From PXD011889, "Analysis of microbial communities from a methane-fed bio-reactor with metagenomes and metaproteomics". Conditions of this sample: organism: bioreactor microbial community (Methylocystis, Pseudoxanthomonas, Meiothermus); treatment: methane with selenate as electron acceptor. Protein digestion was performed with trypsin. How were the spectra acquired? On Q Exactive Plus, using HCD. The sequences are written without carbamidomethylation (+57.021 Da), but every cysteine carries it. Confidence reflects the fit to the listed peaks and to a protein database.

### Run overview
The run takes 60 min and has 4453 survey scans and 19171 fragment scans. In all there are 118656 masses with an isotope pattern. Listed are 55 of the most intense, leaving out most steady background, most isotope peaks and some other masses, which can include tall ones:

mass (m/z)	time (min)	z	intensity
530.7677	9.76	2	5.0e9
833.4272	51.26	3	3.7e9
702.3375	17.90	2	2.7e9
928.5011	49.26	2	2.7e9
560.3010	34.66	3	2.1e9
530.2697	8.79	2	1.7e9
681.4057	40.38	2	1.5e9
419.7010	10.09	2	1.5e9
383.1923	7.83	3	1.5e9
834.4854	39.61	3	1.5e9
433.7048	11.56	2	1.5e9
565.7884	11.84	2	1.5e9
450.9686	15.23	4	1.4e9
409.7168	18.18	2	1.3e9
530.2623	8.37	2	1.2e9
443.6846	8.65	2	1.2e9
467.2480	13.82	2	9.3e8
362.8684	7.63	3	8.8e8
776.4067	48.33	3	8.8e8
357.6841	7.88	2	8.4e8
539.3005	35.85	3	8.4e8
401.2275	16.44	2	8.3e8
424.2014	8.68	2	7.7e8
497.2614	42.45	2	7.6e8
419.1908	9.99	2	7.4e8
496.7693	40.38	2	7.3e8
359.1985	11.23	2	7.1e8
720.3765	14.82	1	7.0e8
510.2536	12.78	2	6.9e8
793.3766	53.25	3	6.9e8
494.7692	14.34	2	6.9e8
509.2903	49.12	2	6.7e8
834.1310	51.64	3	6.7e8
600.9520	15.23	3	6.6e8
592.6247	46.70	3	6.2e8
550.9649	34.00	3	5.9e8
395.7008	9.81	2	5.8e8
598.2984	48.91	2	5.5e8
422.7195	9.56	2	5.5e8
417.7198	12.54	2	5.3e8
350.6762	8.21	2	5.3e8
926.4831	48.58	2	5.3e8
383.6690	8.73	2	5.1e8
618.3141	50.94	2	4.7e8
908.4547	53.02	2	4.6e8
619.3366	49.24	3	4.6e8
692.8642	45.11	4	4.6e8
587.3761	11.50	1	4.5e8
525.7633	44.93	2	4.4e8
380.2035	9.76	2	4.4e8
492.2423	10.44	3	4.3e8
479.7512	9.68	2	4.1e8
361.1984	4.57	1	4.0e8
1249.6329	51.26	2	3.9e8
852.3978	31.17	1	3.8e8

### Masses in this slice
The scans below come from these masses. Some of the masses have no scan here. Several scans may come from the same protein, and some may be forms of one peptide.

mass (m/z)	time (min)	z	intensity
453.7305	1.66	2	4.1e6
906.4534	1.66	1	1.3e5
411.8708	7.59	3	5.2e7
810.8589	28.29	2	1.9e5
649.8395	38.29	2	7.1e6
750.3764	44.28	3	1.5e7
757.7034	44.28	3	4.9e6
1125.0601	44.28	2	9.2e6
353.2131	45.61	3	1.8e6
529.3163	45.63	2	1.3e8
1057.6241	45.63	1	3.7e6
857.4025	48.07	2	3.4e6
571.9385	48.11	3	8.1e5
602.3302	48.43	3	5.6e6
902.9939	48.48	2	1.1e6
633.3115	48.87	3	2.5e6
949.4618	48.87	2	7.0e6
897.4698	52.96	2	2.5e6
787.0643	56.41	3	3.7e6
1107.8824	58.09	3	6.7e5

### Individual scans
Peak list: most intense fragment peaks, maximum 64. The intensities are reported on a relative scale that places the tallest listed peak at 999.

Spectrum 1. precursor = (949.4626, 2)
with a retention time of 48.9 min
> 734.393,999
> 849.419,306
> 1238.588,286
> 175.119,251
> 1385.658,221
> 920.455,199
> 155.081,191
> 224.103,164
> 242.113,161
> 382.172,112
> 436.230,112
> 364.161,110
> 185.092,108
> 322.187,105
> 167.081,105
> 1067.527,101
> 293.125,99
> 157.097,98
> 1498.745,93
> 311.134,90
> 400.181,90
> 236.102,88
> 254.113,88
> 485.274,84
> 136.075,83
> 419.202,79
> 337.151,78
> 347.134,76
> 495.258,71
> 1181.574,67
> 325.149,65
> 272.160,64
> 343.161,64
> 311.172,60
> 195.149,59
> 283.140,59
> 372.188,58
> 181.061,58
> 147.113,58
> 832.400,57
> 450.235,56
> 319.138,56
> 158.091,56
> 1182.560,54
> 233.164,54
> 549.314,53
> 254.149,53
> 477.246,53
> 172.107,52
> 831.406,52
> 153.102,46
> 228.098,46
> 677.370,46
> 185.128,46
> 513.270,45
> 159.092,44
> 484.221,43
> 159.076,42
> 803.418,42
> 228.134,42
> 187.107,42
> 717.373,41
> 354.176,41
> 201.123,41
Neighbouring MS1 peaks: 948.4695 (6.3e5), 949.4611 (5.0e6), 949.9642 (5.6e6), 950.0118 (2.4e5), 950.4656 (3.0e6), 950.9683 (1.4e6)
Best match: GPSSALFGNFAN(deam)GGAINFR
Confidence: 99%
Close rivals: none
Fragment matches:
> 734.393,999 y(7)
> 849.419,306 y(8)
> 1238.588,286 y(12)
> 175.119,251 y(1)
> 1385.658,221 y(13)
> 920.455,199 y(9)
> 155.081,191 b(2)
> 224.103,164 b(3)-H2O
> 242.113,161 b(3)
> 382.172,112 b(5)-H2O
> 436.230,112 y(3)
> 364.161,110 unassigned
> 185.092,108 int. PS
> 322.187,105 y(2)
> 167.081,105 int. PS-H2O
> 1067.527,101 y(10)
> 293.125,99 unassigned
> 157.097,98 int. PS-CO
> 1498.745,93 y(14)
> 311.134,90 b(4)-H2O
> 400.181,90 b(5)
> 236.102,88 unassigned
> 254.113,88 unassigned
> 485.274,84 a(6)
> 136.075,83 unassigned
> 419.202,79 y(3)-NH3
> 337.151,78 unassigned
> 347.134,76 unassigned
> 495.258,71 b(6)-H2O
> 1181.574,67 y(11)
> 325.149,65 unassigned
> 272.160,64 int. SAL
> 343.161,64 int. PSSA
> 311.172,60 unassigned
> 195.149,59 unassigned
> 283.140,59 unassigned
> 372.188,58 a(5)
> 181.061,58 unassigned
> 147.113,58 unassigned
> 832.400,57 y(8)-NH3
> 450.235,56 unassigned
> 319.138,56 int. FGN
> 158.091,56 y(1)-NH3
> 1182.560,54 unassigned
> 233.164,54 unassigned
> 549.314,53 y(4)
> 254.149,53 int. SAL-H2O
> 477.246,53 unassigned
> 172.107,52 unassigned
> 831.406,52 unassigned
> 153.102,46 unassigned
> 228.098,46 unassigned
> 677.370,46 y(6)
> 185.128,46 int. AL
> 513.270,45 b(6)
> 159.092,44 unassigned
> 484.221,43 unassigned
> 159.076,42 int. SA
> 803.418,42 unassigned
> 228.134,42 int. IN
> 187.107,42 unassigned
> 717.373,41 y(7)-NH3
> 354.176,41 unassigned
> 201.123,41 unassigned

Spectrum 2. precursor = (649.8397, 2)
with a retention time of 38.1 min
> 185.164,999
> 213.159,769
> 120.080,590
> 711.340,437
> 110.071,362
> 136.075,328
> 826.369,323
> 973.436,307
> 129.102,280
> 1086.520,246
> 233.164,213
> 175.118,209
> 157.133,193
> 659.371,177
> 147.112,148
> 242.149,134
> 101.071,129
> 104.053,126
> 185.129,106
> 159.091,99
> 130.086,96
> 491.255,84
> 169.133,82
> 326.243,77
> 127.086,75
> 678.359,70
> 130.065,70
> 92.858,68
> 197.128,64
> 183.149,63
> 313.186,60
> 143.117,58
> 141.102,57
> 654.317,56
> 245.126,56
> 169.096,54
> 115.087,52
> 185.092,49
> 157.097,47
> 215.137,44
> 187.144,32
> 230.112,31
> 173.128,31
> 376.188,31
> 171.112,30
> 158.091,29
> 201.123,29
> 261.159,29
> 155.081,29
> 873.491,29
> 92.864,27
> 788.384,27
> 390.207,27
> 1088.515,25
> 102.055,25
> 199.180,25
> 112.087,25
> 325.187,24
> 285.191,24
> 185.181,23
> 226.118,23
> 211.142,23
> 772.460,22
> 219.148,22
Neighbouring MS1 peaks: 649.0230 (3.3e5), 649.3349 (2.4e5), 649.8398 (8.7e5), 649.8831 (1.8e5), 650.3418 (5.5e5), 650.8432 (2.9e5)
Best match: LVLFN(deam)GYTQSR
Confidence: 99%
Close rivals: none
Fragment matches:
> 185.164,999 a(2)
> 213.159,769 b(2)
> 120.080,590 Imm-F
> 711.340,437 y(6)
> 110.071,362 unassigned
> 136.075,328 Imm-Y
> 826.369,323 y(7)
> 973.436,307 y(8)
> 129.102,280 unassigned
> 1086.520,246 y(9)
> 233.164,213 int. LF-CO
> 175.118,209 y(1)
> 157.133,193 unassigned
> 659.371,177 unassigned
> 147.112,148 unassigned
> 242.149,134 unassigned
> 101.071,129 Imm-Q
> 104.053,126 unassigned
> 185.129,106 unassigned
> 159.091,99 unassigned
> 130.086,96 unassigned
> 491.255,84 y(4)
> 169.133,82 unassigned
> 326.243,77 b(3)
> 127.086,75 unassigned
> 678.359,70 unassigned
> 130.065,70 unassigned
> 92.858,68 unassigned
> 197.128,64 unassigned
> 183.149,63 unassigned
> 313.186,60 unassigned
> 143.117,58 unassigned
> 141.102,57 unassigned
> 654.317,56 y(5)
> 245.126,56 y(2)-NH3
> 169.096,54 unassigned
> 115.087,52 unassigned
> 185.092,49 unassigned
> 157.097,47 unassigned
> 215.137,44 unassigned
> 187.144,32 unassigned
> 230.112,31 int. TQ
> 173.128,31 unassigned
> 376.188,31 int. LFN(deam)
> 171.112,30 unassigned
> 158.091,29 y(1)-NH3
> 201.123,29 unassigned
> 261.159,29 int. LF
> 155.081,29 unassigned
> 873.491,29 unassigned
> 92.864,27 unassigned
> 788.384,27 unassigned
> 390.207,27 y(3)
> 1088.515,25 unassigned
> 102.055,25 unassigned
> 199.180,25 unassigned
> 112.087,25 Imm-R-NH3
> 325.187,24 unassigned
> 285.191,24 unassigned
> 185.181,23 unassigned
> 226.118,23 unassigned
> 211.142,23 unassigned
> 772.460,22 unassigned
> 219.148,22 unassigned

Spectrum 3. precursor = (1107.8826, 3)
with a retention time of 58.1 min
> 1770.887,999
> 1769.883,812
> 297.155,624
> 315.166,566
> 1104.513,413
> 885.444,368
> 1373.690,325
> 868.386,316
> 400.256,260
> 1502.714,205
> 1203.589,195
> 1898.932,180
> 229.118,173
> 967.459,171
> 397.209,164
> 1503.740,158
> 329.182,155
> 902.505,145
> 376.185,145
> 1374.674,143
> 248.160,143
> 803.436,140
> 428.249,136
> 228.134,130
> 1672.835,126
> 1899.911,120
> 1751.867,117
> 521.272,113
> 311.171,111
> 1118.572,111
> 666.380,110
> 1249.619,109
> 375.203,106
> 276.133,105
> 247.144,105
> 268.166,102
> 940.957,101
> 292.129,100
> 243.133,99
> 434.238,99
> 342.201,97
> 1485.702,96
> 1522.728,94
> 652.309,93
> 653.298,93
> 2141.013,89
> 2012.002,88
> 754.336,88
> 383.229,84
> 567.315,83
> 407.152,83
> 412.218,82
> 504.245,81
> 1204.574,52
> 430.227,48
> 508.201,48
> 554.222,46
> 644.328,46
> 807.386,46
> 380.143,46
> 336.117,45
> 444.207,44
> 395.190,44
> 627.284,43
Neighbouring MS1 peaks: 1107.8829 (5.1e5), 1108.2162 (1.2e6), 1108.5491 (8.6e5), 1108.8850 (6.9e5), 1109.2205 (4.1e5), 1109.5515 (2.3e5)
Best match: VTNITDYGAFVELEPGIEGLVHVSEMSWTK
Confidence: 99%
Close rivals: none
Fragment matches:
> 1770.887,999 y(16) M+1
> 1769.883,812 y(16)
> 297.155,624 b(3)-H2O
> 315.166,566 b(3)
> 1104.513,413 y(9)
> 885.444,368 y(16) 2+
> 1373.690,325 y(12)
> 868.386,316 y(7)
> 400.256,260 a(4)
> 1502.714,205 y(13)
> 1203.589,195 y(10)
> 1898.932,180 y(17)
> 229.118,173 int. VE
> 967.459,171 y(8)
> 397.209,164 int. LEPG
> 1503.740,158 unassigned
> 329.182,155 int. TNI
> 902.505,145 unassigned
> 376.185,145 int. FVE
> 1374.674,143 unassigned
> 248.160,143 y(2)
> 803.436,140 unassigned
> 428.249,136 b(4)
> 228.134,130 int. NI
> 1672.835,126 y(15)
> 1899.911,120 unassigned
> 1751.867,117 y(16)-H2O
> 521.272,113 y(4)
> 311.171,111 int. TNI-H2O
> 1118.572,111 unassigned
> 666.380,110 unassigned
> 1249.619,109 y(23)-NH3 2+
> 375.203,106 int. GAFV
> 276.133,105 int. GAF
> 247.144,105 int. FV
> 268.166,102 int. PGI
> 940.957,101 y(17)-H2O 2+
> 292.129,100 int. YGA
> 243.133,99 int. EL
> 434.238,99 y(3)
> 342.201,97 int. VEL
> 1485.702,96 y(13)-NH3
> 1522.728,94 unassigned
> 652.309,93 y(5)
> 653.298,93 unassigned
> 2141.013,89 unassigned
> 2012.002,88 y(18)
> 754.336,88 unassigned
> 383.229,84 unassigned
> 567.315,83 int. PGIEGL
> 407.152,83 unassigned
> 412.218,82 unassigned
> 504.245,81 y(4)-NH3
> 1204.574,52 unassigned
> 430.227,48 int. TNIT
> 508.201,48 unassigned
> 554.222,46 unassigned
> 644.328,46 b(6)
> 807.386,46 b(7)
> 380.143,46 int. TDY
> 336.117,45 int. DYG
> 444.207,44 int. NITD
> 395.190,44 unassigned
> 627.284,43 unassigned

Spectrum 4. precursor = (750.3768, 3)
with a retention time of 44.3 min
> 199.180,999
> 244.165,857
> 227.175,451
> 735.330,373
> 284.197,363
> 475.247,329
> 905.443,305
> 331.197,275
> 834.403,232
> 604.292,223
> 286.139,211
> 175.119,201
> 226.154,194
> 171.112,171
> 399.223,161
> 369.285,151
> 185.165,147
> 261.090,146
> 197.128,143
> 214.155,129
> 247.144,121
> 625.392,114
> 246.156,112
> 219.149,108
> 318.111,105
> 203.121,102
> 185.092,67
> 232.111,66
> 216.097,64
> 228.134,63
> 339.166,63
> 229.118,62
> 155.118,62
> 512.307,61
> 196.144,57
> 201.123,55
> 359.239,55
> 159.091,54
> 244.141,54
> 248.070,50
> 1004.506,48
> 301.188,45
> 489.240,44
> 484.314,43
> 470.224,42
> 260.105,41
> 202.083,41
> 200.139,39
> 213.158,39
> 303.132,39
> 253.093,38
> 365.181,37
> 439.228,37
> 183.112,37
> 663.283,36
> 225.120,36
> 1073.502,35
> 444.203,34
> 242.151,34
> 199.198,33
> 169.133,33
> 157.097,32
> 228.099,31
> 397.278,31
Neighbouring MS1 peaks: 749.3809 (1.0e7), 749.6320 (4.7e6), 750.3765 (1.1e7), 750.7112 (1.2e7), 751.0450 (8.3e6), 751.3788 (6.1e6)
Best match: IIGIDLGTTNSCVAVMEGSSPK
Confidence: 99%
Close rivals: none
Fragment matches:
> 199.180,999 a(2)
> 244.165,857 y(2)
> 227.175,451 b(2)
> 735.330,373 y(7)
> 284.197,363 b(3)
> 475.247,329 y(5)
> 905.443,305 y(9)
> 331.197,275 y(3)
> 834.403,232 y(8)
> 604.292,223 y(6)
> 286.139,211 int. GID
> 175.119,201 unassigned
> 226.154,194 y(2)-H2O
> 171.112,171 int. IG
> 399.223,161 int. IGID
> 369.285,151 a(4)
> 185.165,147 unassigned
> 261.090,146 int. ME
> 197.128,143 unassigned
> 214.155,129 unassigned
> 247.144,121 unassigned
> 625.392,114 b(6)
> 246.156,112 unassigned
> 219.149,108 unassigned
> 318.111,105 int. MEG
> 203.121,102 unassigned
> 185.092,67 int. SP
> 232.111,66 int. CV-CO
> 216.097,64 int. TN
> 228.134,63 unassigned
> 339.166,63 unassigned
> 229.118,62 int. ID
> 155.118,62 unassigned
> 512.307,61 b(5)
> 196.144,57 unassigned
> 201.123,55 int. ID-CO
> 359.239,55 unassigned
> 159.091,54 unassigned
> 244.141,54 unassigned
> 248.070,50 int. SC
> 1004.506,48 y(10)
> 301.188,45 unassigned
> 489.240,44 unassigned
> 484.314,43 a(5)
> 470.224,42 unassigned
> 260.105,41 int. CV
> 202.083,41 int. NS
> 200.139,39 unassigned
> 213.158,39 unassigned
> 303.132,39 int. TNS
> 253.093,38 unassigned
> 365.181,37 unassigned
> 439.228,37 unassigned
> 183.112,37 unassigned
> 663.283,36 unassigned
> 225.120,36 unassigned
> 1073.502,35 unassigned
> 444.203,34 unassigned
> 242.151,34 unassigned
> 199.198,33 unassigned
> 169.133,33 unassigned
> 157.097,32 y(3)-H2O 2+
> 228.099,31 unassigned
> 397.278,31 b(4)

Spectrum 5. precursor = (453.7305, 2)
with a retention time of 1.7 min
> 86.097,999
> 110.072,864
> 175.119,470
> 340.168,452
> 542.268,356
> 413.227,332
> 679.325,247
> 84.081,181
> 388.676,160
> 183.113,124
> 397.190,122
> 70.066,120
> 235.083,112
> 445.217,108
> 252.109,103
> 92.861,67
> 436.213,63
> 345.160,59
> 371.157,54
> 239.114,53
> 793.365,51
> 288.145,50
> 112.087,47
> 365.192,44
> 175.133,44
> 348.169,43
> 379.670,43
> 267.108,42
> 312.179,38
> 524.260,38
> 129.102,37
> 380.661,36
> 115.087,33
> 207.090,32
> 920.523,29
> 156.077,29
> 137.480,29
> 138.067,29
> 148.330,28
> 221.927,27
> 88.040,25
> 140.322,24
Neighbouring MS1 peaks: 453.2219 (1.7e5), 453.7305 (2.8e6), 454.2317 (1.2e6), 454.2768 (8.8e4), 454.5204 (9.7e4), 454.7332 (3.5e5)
Best match: INHETHR
Confidence: 99%
Close rivals: none
Fragment matches:
> 86.097,999 Imm-L/I
> 110.072,864 Imm-H
> 175.119,470 y(1)
> 340.168,452 y(5) 2+
> 542.268,356 y(4)
> 413.227,332 y(3)
> 679.325,247 y(5)
> 84.081,181 unassigned
> 388.676,160 y(6)-NH3 2+
> 183.113,124 unassigned
> 397.190,122 y(6) 2+
> 70.066,120 unassigned
> 235.083,112 unassigned
> 445.217,108 prec-NH3 2+
> 252.109,103 int. NH
> 92.861,67 unassigned
> 436.213,63 unassigned
> 345.160,59 unassigned
> 371.157,54 unassigned
> 239.114,53 int. TH
> 793.365,51 y(6)
> 288.145,50 unassigned
> 112.087,47 Imm-R-NH3
> 365.192,44 b(3)
> 175.133,44 unassigned
> 348.169,43 b(3)-NH3
> 379.670,43 unassigned
> 267.108,42 int. HE
> 312.179,38 y(2)
> 524.260,38 y(4)-H2O
> 129.102,37 unassigned
> 380.661,36 unassigned
> 115.087,33 unassigned
> 207.090,32 unassigned
> 920.523,29 unassigned
> 156.077,29 unassigned
> 137.480,29 unassigned
> 138.067,29 unassigned
> 148.330,28 unassigned
> 221.927,27 unassigned
> 88.040,25 unassigned
> 140.322,24 unassigned

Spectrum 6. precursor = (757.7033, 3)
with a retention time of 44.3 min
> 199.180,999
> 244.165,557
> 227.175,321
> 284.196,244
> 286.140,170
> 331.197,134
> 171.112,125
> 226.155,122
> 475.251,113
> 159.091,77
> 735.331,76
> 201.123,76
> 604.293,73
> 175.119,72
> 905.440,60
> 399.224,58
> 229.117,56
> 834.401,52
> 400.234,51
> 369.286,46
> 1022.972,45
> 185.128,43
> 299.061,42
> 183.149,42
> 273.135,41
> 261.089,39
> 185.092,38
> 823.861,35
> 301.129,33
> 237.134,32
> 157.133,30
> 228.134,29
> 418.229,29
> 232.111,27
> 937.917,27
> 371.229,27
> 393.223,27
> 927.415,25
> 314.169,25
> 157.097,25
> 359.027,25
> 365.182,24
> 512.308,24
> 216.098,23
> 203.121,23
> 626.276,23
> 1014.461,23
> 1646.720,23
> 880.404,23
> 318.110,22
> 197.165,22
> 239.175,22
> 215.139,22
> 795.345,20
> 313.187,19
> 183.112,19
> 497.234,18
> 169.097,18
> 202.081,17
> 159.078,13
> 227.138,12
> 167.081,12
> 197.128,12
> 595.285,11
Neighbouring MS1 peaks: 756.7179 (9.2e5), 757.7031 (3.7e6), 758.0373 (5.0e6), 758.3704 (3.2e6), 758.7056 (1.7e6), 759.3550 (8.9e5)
Best match: no reliable match

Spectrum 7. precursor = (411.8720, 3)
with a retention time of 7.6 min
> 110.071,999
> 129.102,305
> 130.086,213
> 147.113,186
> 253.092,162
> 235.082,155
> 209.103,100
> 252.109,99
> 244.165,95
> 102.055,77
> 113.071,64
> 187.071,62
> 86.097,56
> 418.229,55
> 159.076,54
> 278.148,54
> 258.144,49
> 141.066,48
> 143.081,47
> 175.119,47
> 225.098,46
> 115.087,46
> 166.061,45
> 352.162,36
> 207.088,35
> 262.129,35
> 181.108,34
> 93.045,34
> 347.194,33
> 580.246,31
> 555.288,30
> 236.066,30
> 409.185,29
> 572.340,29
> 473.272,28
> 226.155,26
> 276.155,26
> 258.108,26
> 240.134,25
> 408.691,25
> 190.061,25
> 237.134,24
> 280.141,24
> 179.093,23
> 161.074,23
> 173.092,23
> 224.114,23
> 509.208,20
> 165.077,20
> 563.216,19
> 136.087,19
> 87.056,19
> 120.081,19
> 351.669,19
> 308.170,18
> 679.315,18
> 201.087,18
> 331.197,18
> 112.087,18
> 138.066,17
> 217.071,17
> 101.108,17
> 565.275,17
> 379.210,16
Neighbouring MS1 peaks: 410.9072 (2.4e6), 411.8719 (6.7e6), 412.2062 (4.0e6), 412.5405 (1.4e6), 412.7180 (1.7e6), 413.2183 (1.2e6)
Best match: NHGEAAVHAAEK
Confidence: 99%
Close rivals: none
Fragment matches:
> 110.071,999 Imm-H
> 129.102,305 y(1)-H2O
> 130.086,213 y(1)-NH3
> 147.113,186 y(1)
> 253.092,162 unassigned
> 235.082,155 b(2)-NH3
> 209.103,100 int. HA
> 252.109,99 b(2)
> 244.165,95 unassigned
> 102.055,77 Imm-E
> 113.071,64 unassigned
> 187.071,62 int. GE
> 86.097,56 unassigned
> 418.229,55 y(4)
> 159.076,54 int. GE-CO
> 278.148,54 y(5) 2+
> 258.144,49 y(2)-H2O
> 141.066,48 unassigned
> 143.081,47 int. AA
> 175.119,47 unassigned
> 225.098,46 unassigned
> 115.087,46 int. AA-CO
> 166.061,45 unassigned
> 352.162,36 unassigned
> 207.088,35 unassigned
> 262.129,35 unassigned
> 181.108,34 int. HA-CO
> 93.045,34 unassigned
> 347.194,33 y(3)
> 580.246,31 b(6)
> 555.288,30 y(5)
> 236.066,30 unassigned
> 409.185,29 int. HAAE
> 572.340,29 unassigned
> 473.272,28 unassigned
> 226.155,26 unassigned
> 276.155,26 y(2)
> 258.108,26 int. GEA
> 240.134,25 unassigned
> 408.691,25 b(8) 2+
> 190.061,25 unassigned
> 237.134,24 int. VH
> 280.141,24 int. HAA
> 179.093,23 unassigned
> 161.074,23 unassigned
> 173.092,23 int. EA-CO
> 224.114,23 a(2)
> 509.208,20 b(5)
> 165.077,20 unassigned
> 563.216,19 b(6)-NH3
> 136.087,19 unassigned
> 87.056,19 a(1)
> 120.081,19 unassigned
> 351.669,19 unassigned
> 308.170,18 int. AVH
> 679.315,18 b(7)
> 201.087,18 int. EA
> 331.197,18 unassigned
> 112.087,18 unassigned
> 138.066,17 unassigned
> 217.071,17 unassigned
> 101.108,17 Imm-K
> 565.275,17 unassigned
> 379.210,16 int. AAVH

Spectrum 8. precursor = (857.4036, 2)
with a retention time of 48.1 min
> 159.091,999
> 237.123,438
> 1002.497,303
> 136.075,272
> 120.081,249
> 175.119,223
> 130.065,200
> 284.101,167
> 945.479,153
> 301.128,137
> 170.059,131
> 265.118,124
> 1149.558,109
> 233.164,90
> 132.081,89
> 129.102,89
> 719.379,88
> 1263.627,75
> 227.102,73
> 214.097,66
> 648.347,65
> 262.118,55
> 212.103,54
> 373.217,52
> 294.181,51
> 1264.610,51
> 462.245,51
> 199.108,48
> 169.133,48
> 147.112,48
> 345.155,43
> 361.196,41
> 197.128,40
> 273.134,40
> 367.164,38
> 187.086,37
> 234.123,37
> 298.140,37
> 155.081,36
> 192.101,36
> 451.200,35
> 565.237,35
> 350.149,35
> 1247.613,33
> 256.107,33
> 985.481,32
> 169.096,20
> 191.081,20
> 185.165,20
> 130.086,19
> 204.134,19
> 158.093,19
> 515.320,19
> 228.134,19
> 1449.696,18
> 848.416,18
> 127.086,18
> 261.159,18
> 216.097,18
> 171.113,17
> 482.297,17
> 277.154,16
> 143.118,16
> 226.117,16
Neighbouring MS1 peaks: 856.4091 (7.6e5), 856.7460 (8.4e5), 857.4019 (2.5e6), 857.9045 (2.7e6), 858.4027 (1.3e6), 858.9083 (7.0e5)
Best match: TYWNFGPEASVTWR
Confidence: 99%
Close rivals: none
Fragment matches:
> 159.091,999 Imm-W
> 237.123,438 a(2)
> 1002.497,303 y(9)
> 136.075,272 Imm-Y
> 120.081,249 Imm-F
> 175.119,223 y(1)
> 130.065,200 unassigned
> 284.101,167 unassigned
> 945.479,153 y(8)
> 301.128,137 int. WN
> 170.059,131 unassigned
> 265.118,124 b(2)
> 1149.558,109 y(10)
> 233.164,90 unassigned
> 132.081,89 unassigned
> 129.102,89 unassigned
> 719.379,88 y(6)
> 1263.627,75 y(11)
> 227.102,73 int. PE
> 214.097,66 unassigned
> 648.347,65 y(5)
> 262.118,55 int. NF
> 212.103,54 unassigned
> 373.217,52 unassigned
> 294.181,51 unassigned
> 1264.610,51 unassigned
> 462.245,51 y(3)
> 199.108,48 int. PE-CO
> 169.133,48 unassigned
> 147.112,48 unassigned
> 345.155,43 unassigned
> 361.196,41 y(2)
> 197.128,40 unassigned
> 273.134,40 int. WN-CO
> 367.164,38 unassigned
> 187.086,37 unassigned
> 234.123,37 int. NF-CO
> 298.140,37 int. PEA
> 155.081,36 int. GP
> 192.101,36 unassigned
> 451.200,35 b(3)
> 565.237,35 b(4)
> 350.149,35 int. YW
> 1247.613,33 unassigned
> 256.107,33 unassigned
> 985.481,32 y(9)-NH3
> 169.096,20 unassigned
> 191.081,20 unassigned
> 185.165,20 unassigned
> 130.086,19 unassigned
> 204.134,19 unassigned
> 158.093,19 y(1)-NH3
> 515.320,19 unassigned
> 228.134,19 unassigned
> 1449.696,18 y(12)
> 848.416,18 y(7)
> 127.086,18 int. GP-CO
> 261.159,18 unassigned
> 216.097,18 unassigned
> 171.113,17 unassigned
> 482.297,17 unassigned
> 277.154,16 unassigned
> 143.118,16 unassigned
> 226.117,16 unassigned

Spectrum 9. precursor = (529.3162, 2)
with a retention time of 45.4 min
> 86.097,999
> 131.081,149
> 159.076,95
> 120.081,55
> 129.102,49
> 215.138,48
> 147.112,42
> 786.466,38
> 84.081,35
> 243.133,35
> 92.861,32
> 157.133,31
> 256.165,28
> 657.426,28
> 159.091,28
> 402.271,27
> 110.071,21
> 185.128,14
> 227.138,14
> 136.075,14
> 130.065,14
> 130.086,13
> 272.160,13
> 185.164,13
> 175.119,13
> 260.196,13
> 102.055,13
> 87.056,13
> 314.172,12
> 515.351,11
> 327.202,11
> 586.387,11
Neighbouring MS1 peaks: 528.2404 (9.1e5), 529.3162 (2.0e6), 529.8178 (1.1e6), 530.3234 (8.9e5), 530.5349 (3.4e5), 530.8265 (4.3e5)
Best match: SAIEAAIAALK
Confidence: 99%
Close rivals: none
Fragment matches:
> 86.097,999 Imm-L/I
> 131.081,149 a(2)
> 159.076,95 b(2)
> 120.081,55 unassigned
> 129.102,49 y(1)-H2O
> 215.138,48 int. IE-CO
> 147.112,42 y(1)
> 786.466,38 y(8)
> 84.081,35 Imm-K-NH3
> 243.133,35 int. IE
> 92.861,32 unassigned
> 157.133,31 int. AI-CO
> 256.165,28 int. AAI
> 657.426,28 y(7)
> 159.091,28 unassigned
> 402.271,27 y(4)
> 110.071,21 unassigned
> 185.128,14 int. AI
> 227.138,14 unassigned
> 136.075,14 unassigned
> 130.065,14 unassigned
> 130.086,13 y(1)-NH3
> 272.160,13 b(3)
> 185.164,13 unassigned
> 175.119,13 unassigned
> 260.196,13 y(2)
> 102.055,13 Imm-E
> 87.056,13 unassigned
> 314.172,12 int. AIE
> 515.351,11 y(5)
> 327.202,11 int. AAIA
> 586.387,11 y(6)

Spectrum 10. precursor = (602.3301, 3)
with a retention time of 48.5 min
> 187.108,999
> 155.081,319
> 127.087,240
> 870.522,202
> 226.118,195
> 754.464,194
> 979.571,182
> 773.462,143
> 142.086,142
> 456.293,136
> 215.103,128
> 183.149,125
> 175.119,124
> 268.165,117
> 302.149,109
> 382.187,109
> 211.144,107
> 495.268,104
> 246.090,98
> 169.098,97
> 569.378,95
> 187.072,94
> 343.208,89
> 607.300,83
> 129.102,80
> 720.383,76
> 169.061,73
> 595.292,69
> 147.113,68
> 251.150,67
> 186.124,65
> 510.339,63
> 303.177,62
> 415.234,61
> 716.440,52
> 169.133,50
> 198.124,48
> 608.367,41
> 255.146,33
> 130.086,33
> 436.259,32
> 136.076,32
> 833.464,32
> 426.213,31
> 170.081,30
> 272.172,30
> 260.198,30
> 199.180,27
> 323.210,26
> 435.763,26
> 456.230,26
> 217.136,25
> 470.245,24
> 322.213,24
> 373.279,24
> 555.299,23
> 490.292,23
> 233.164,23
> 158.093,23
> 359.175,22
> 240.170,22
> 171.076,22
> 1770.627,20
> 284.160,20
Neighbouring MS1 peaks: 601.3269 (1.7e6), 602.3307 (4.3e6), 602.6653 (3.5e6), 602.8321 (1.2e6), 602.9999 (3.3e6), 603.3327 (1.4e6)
Best match: DVGPLMNVPQPFHILK
Confidence: 90%
Close rivals: none
Fragment matches:
> 187.108,999 a(2)
> 155.081,319 unassigned
> 127.087,240 unassigned
> 870.522,202 unassigned
> 226.118,195 unassigned
> 754.464,194 y(6)
> 979.571,182 y(8)
> 773.462,143 unassigned
> 142.086,142 unassigned
> 456.293,136 unassigned
> 215.103,128 b(2)
> 183.149,125 unassigned
> 175.119,124 unassigned
> 268.165,117 int. GPL
> 302.149,109 unassigned
> 382.187,109 int. PFH
> 211.144,107 unassigned
> 495.268,104 int. PFHI
> 246.090,98 unassigned
> 169.098,97 unassigned
> 569.378,95 unassigned
> 187.072,94 unassigned
> 343.208,89 unassigned
> 607.300,83 int. PQPFH
> 129.102,80 y(1)-H2O
> 720.383,76 int. PQPFHI
> 169.061,73 unassigned
> 595.292,69 b(6)-H2O
> 147.113,68 y(1)
> 251.150,67 unassigned
> 186.124,65 unassigned
> 510.339,63 y(4)
> 303.177,62 unassigned
> 415.234,61 unassigned
> 716.440,52 unassigned
> 169.133,50 unassigned
> 198.124,48 unassigned
> 608.367,41 unassigned
> 255.146,33 unassigned
> 130.086,33 y(1)-NH3
> 436.259,32 unassigned
> 136.076,32 unassigned
> 833.464,32 unassigned
> 426.213,31 unassigned
> 170.081,30 unassigned
> 272.172,30 unassigned
> 260.198,30 y(2)
> 199.180,27 unassigned
> 323.210,26 unassigned
> 435.763,26 unassigned
> 456.230,26 int. PLMN
> 217.136,25 unassigned
> 470.245,24 unassigned
> 322.213,24 unassigned
> 373.279,24 y(3)
> 555.299,23 int. PLMNV
> 490.292,23 y(8) 2+
> 233.164,23 unassigned
> 158.093,23 unassigned
> 359.175,22 int. LMN
> 240.170,22 unassigned
> 171.076,22 unassigned
> 1770.627,20 unassigned
> 284.160,20 unassigned

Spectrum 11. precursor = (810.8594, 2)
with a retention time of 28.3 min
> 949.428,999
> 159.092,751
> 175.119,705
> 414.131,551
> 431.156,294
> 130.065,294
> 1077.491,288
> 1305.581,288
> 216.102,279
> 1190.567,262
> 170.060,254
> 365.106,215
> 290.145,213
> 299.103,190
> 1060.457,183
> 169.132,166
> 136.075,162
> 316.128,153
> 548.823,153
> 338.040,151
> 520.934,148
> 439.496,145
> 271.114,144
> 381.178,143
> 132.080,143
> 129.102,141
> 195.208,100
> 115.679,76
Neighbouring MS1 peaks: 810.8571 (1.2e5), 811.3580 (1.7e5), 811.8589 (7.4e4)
Best match: WEDLQSSENIEDR
Confidence: 98%
Close rivals: none
Fragment matches:
> 949.428,999 y(8)
> 159.092,751 Imm-W
> 175.119,705 y(1)
> 414.131,551 unassigned
> 431.156,294 b(3)
> 130.065,294 unassigned
> 1077.491,288 y(9)
> 1305.581,288 y(11)
> 216.102,279 unassigned
> 1190.567,262 y(10)
> 170.060,254 unassigned
> 365.106,215 unassigned
> 290.145,213 y(2)
> 299.103,190 unassigned
> 1060.457,183 y(9)-NH3
> 169.132,166 unassigned
> 136.075,162 unassigned
> 316.128,153 b(2)
> 548.823,153 unassigned
> 338.040,151 unassigned
> 520.934,148 unassigned
> 439.496,145 unassigned
> 271.114,144 unassigned
> 381.178,143 unassigned
> 132.080,143 unassigned
> 129.102,141 unassigned
> 195.208,100 unassigned
> 115.679,76 unassigned

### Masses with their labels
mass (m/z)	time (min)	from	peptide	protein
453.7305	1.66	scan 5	INHETHR	30S ribosomal protein S1 (A0A3G8M774)
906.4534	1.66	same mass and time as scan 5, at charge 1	INHETHR	30S ribosomal protein S1 (A0A3G8M774)
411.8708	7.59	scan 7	NHGEAAVHAAEK	a variant or close relative of Chaperone protein DnaK (A0A9W6GRY0)
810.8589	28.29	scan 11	WEDLQSSENIEDR	Metalloprotease (A0ABX6EIW4)
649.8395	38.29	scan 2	LVLFN(deam)GYTQSR	Metalloprotease (A0ABX6EIW4)
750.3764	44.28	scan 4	IIGIDLGTTNSCVAVMEGSSPK	a variant or close relative of Chaperone protein DnaK (A0A9W6GRY0)
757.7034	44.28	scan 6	no label	-
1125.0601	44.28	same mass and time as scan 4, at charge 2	IIGIDLGTTNSCVAVMEGSSPK	a variant or close relative of Chaperone protein DnaK (A0A9W6GRY0)
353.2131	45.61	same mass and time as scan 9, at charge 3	SAIEAAIAALK	a variant or close relative of Chaperone protein DnaK (A0A9W6GRY0)
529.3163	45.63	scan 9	SAIEAAIAALK	a variant or close relative of Chaperone protein DnaK (A0A9W6GRY0)
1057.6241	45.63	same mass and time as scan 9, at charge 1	SAIEAAIAALK	a variant or close relative of Chaperone protein DnaK (A0A9W6GRY0)
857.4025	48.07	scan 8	TYWNFGPEASVTWR	Exported heme receptor protein (A0A9W6GVU5)
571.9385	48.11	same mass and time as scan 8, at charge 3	TYWNFGPEASVTWR	Exported heme receptor protein (A0A9W6GVU5)
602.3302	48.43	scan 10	DVGPLMNVPQPFHILK	30S ribosomal protein S1 (A0A3G8M774)
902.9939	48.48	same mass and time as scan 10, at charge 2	DVGPLMNVPQPFHILK	30S ribosomal protein S1 (A0A3G8M774)
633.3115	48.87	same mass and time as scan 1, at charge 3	GPSSALFGNFAN(deam)GGAINFR	Exported heme receptor protein (A0A9W6GVU5)
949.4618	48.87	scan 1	GPSSALFGNFAN(deam)GGAINFR	Exported heme receptor protein (A0A9W6GVU5)
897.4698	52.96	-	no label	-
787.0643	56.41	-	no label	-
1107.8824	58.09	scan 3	VTNITDYGAFVELEPGIEGLVHVSEMSWTK	30S ribosomal protein S1 (A0A3G8M774)

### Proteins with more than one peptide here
- Scans 1 and 8: 2 peptides of Exported heme receptor protein (LMG27198_28650, A0A9W6GVU5, Methylocystis echinoides). These scans cover residues 186-204 and 523-536 of its 814 residues.
- Scans 2 and 11: 2 peptides of Metalloprotease (F7D13_11960, A0ABX6EIW4, Methylocystis rosea). These scans cover residues 3-15 and 121-131 of its 298 residues.
- Scans 3, 5 and 10: 3 peptides of 30S ribosomal protein S1 (EHO51_09570, A0A3G8M774, Methylocystis rosea). These scans cover residues 152-167, 257-263 and 293-322 of its 581 residues.
- Scans 4, 7 and 9: 3 peptides of Chaperone protein DnaK (dnaK_1, A0A9W6GRY0, Methylocystis echinoides) or of its close relatives.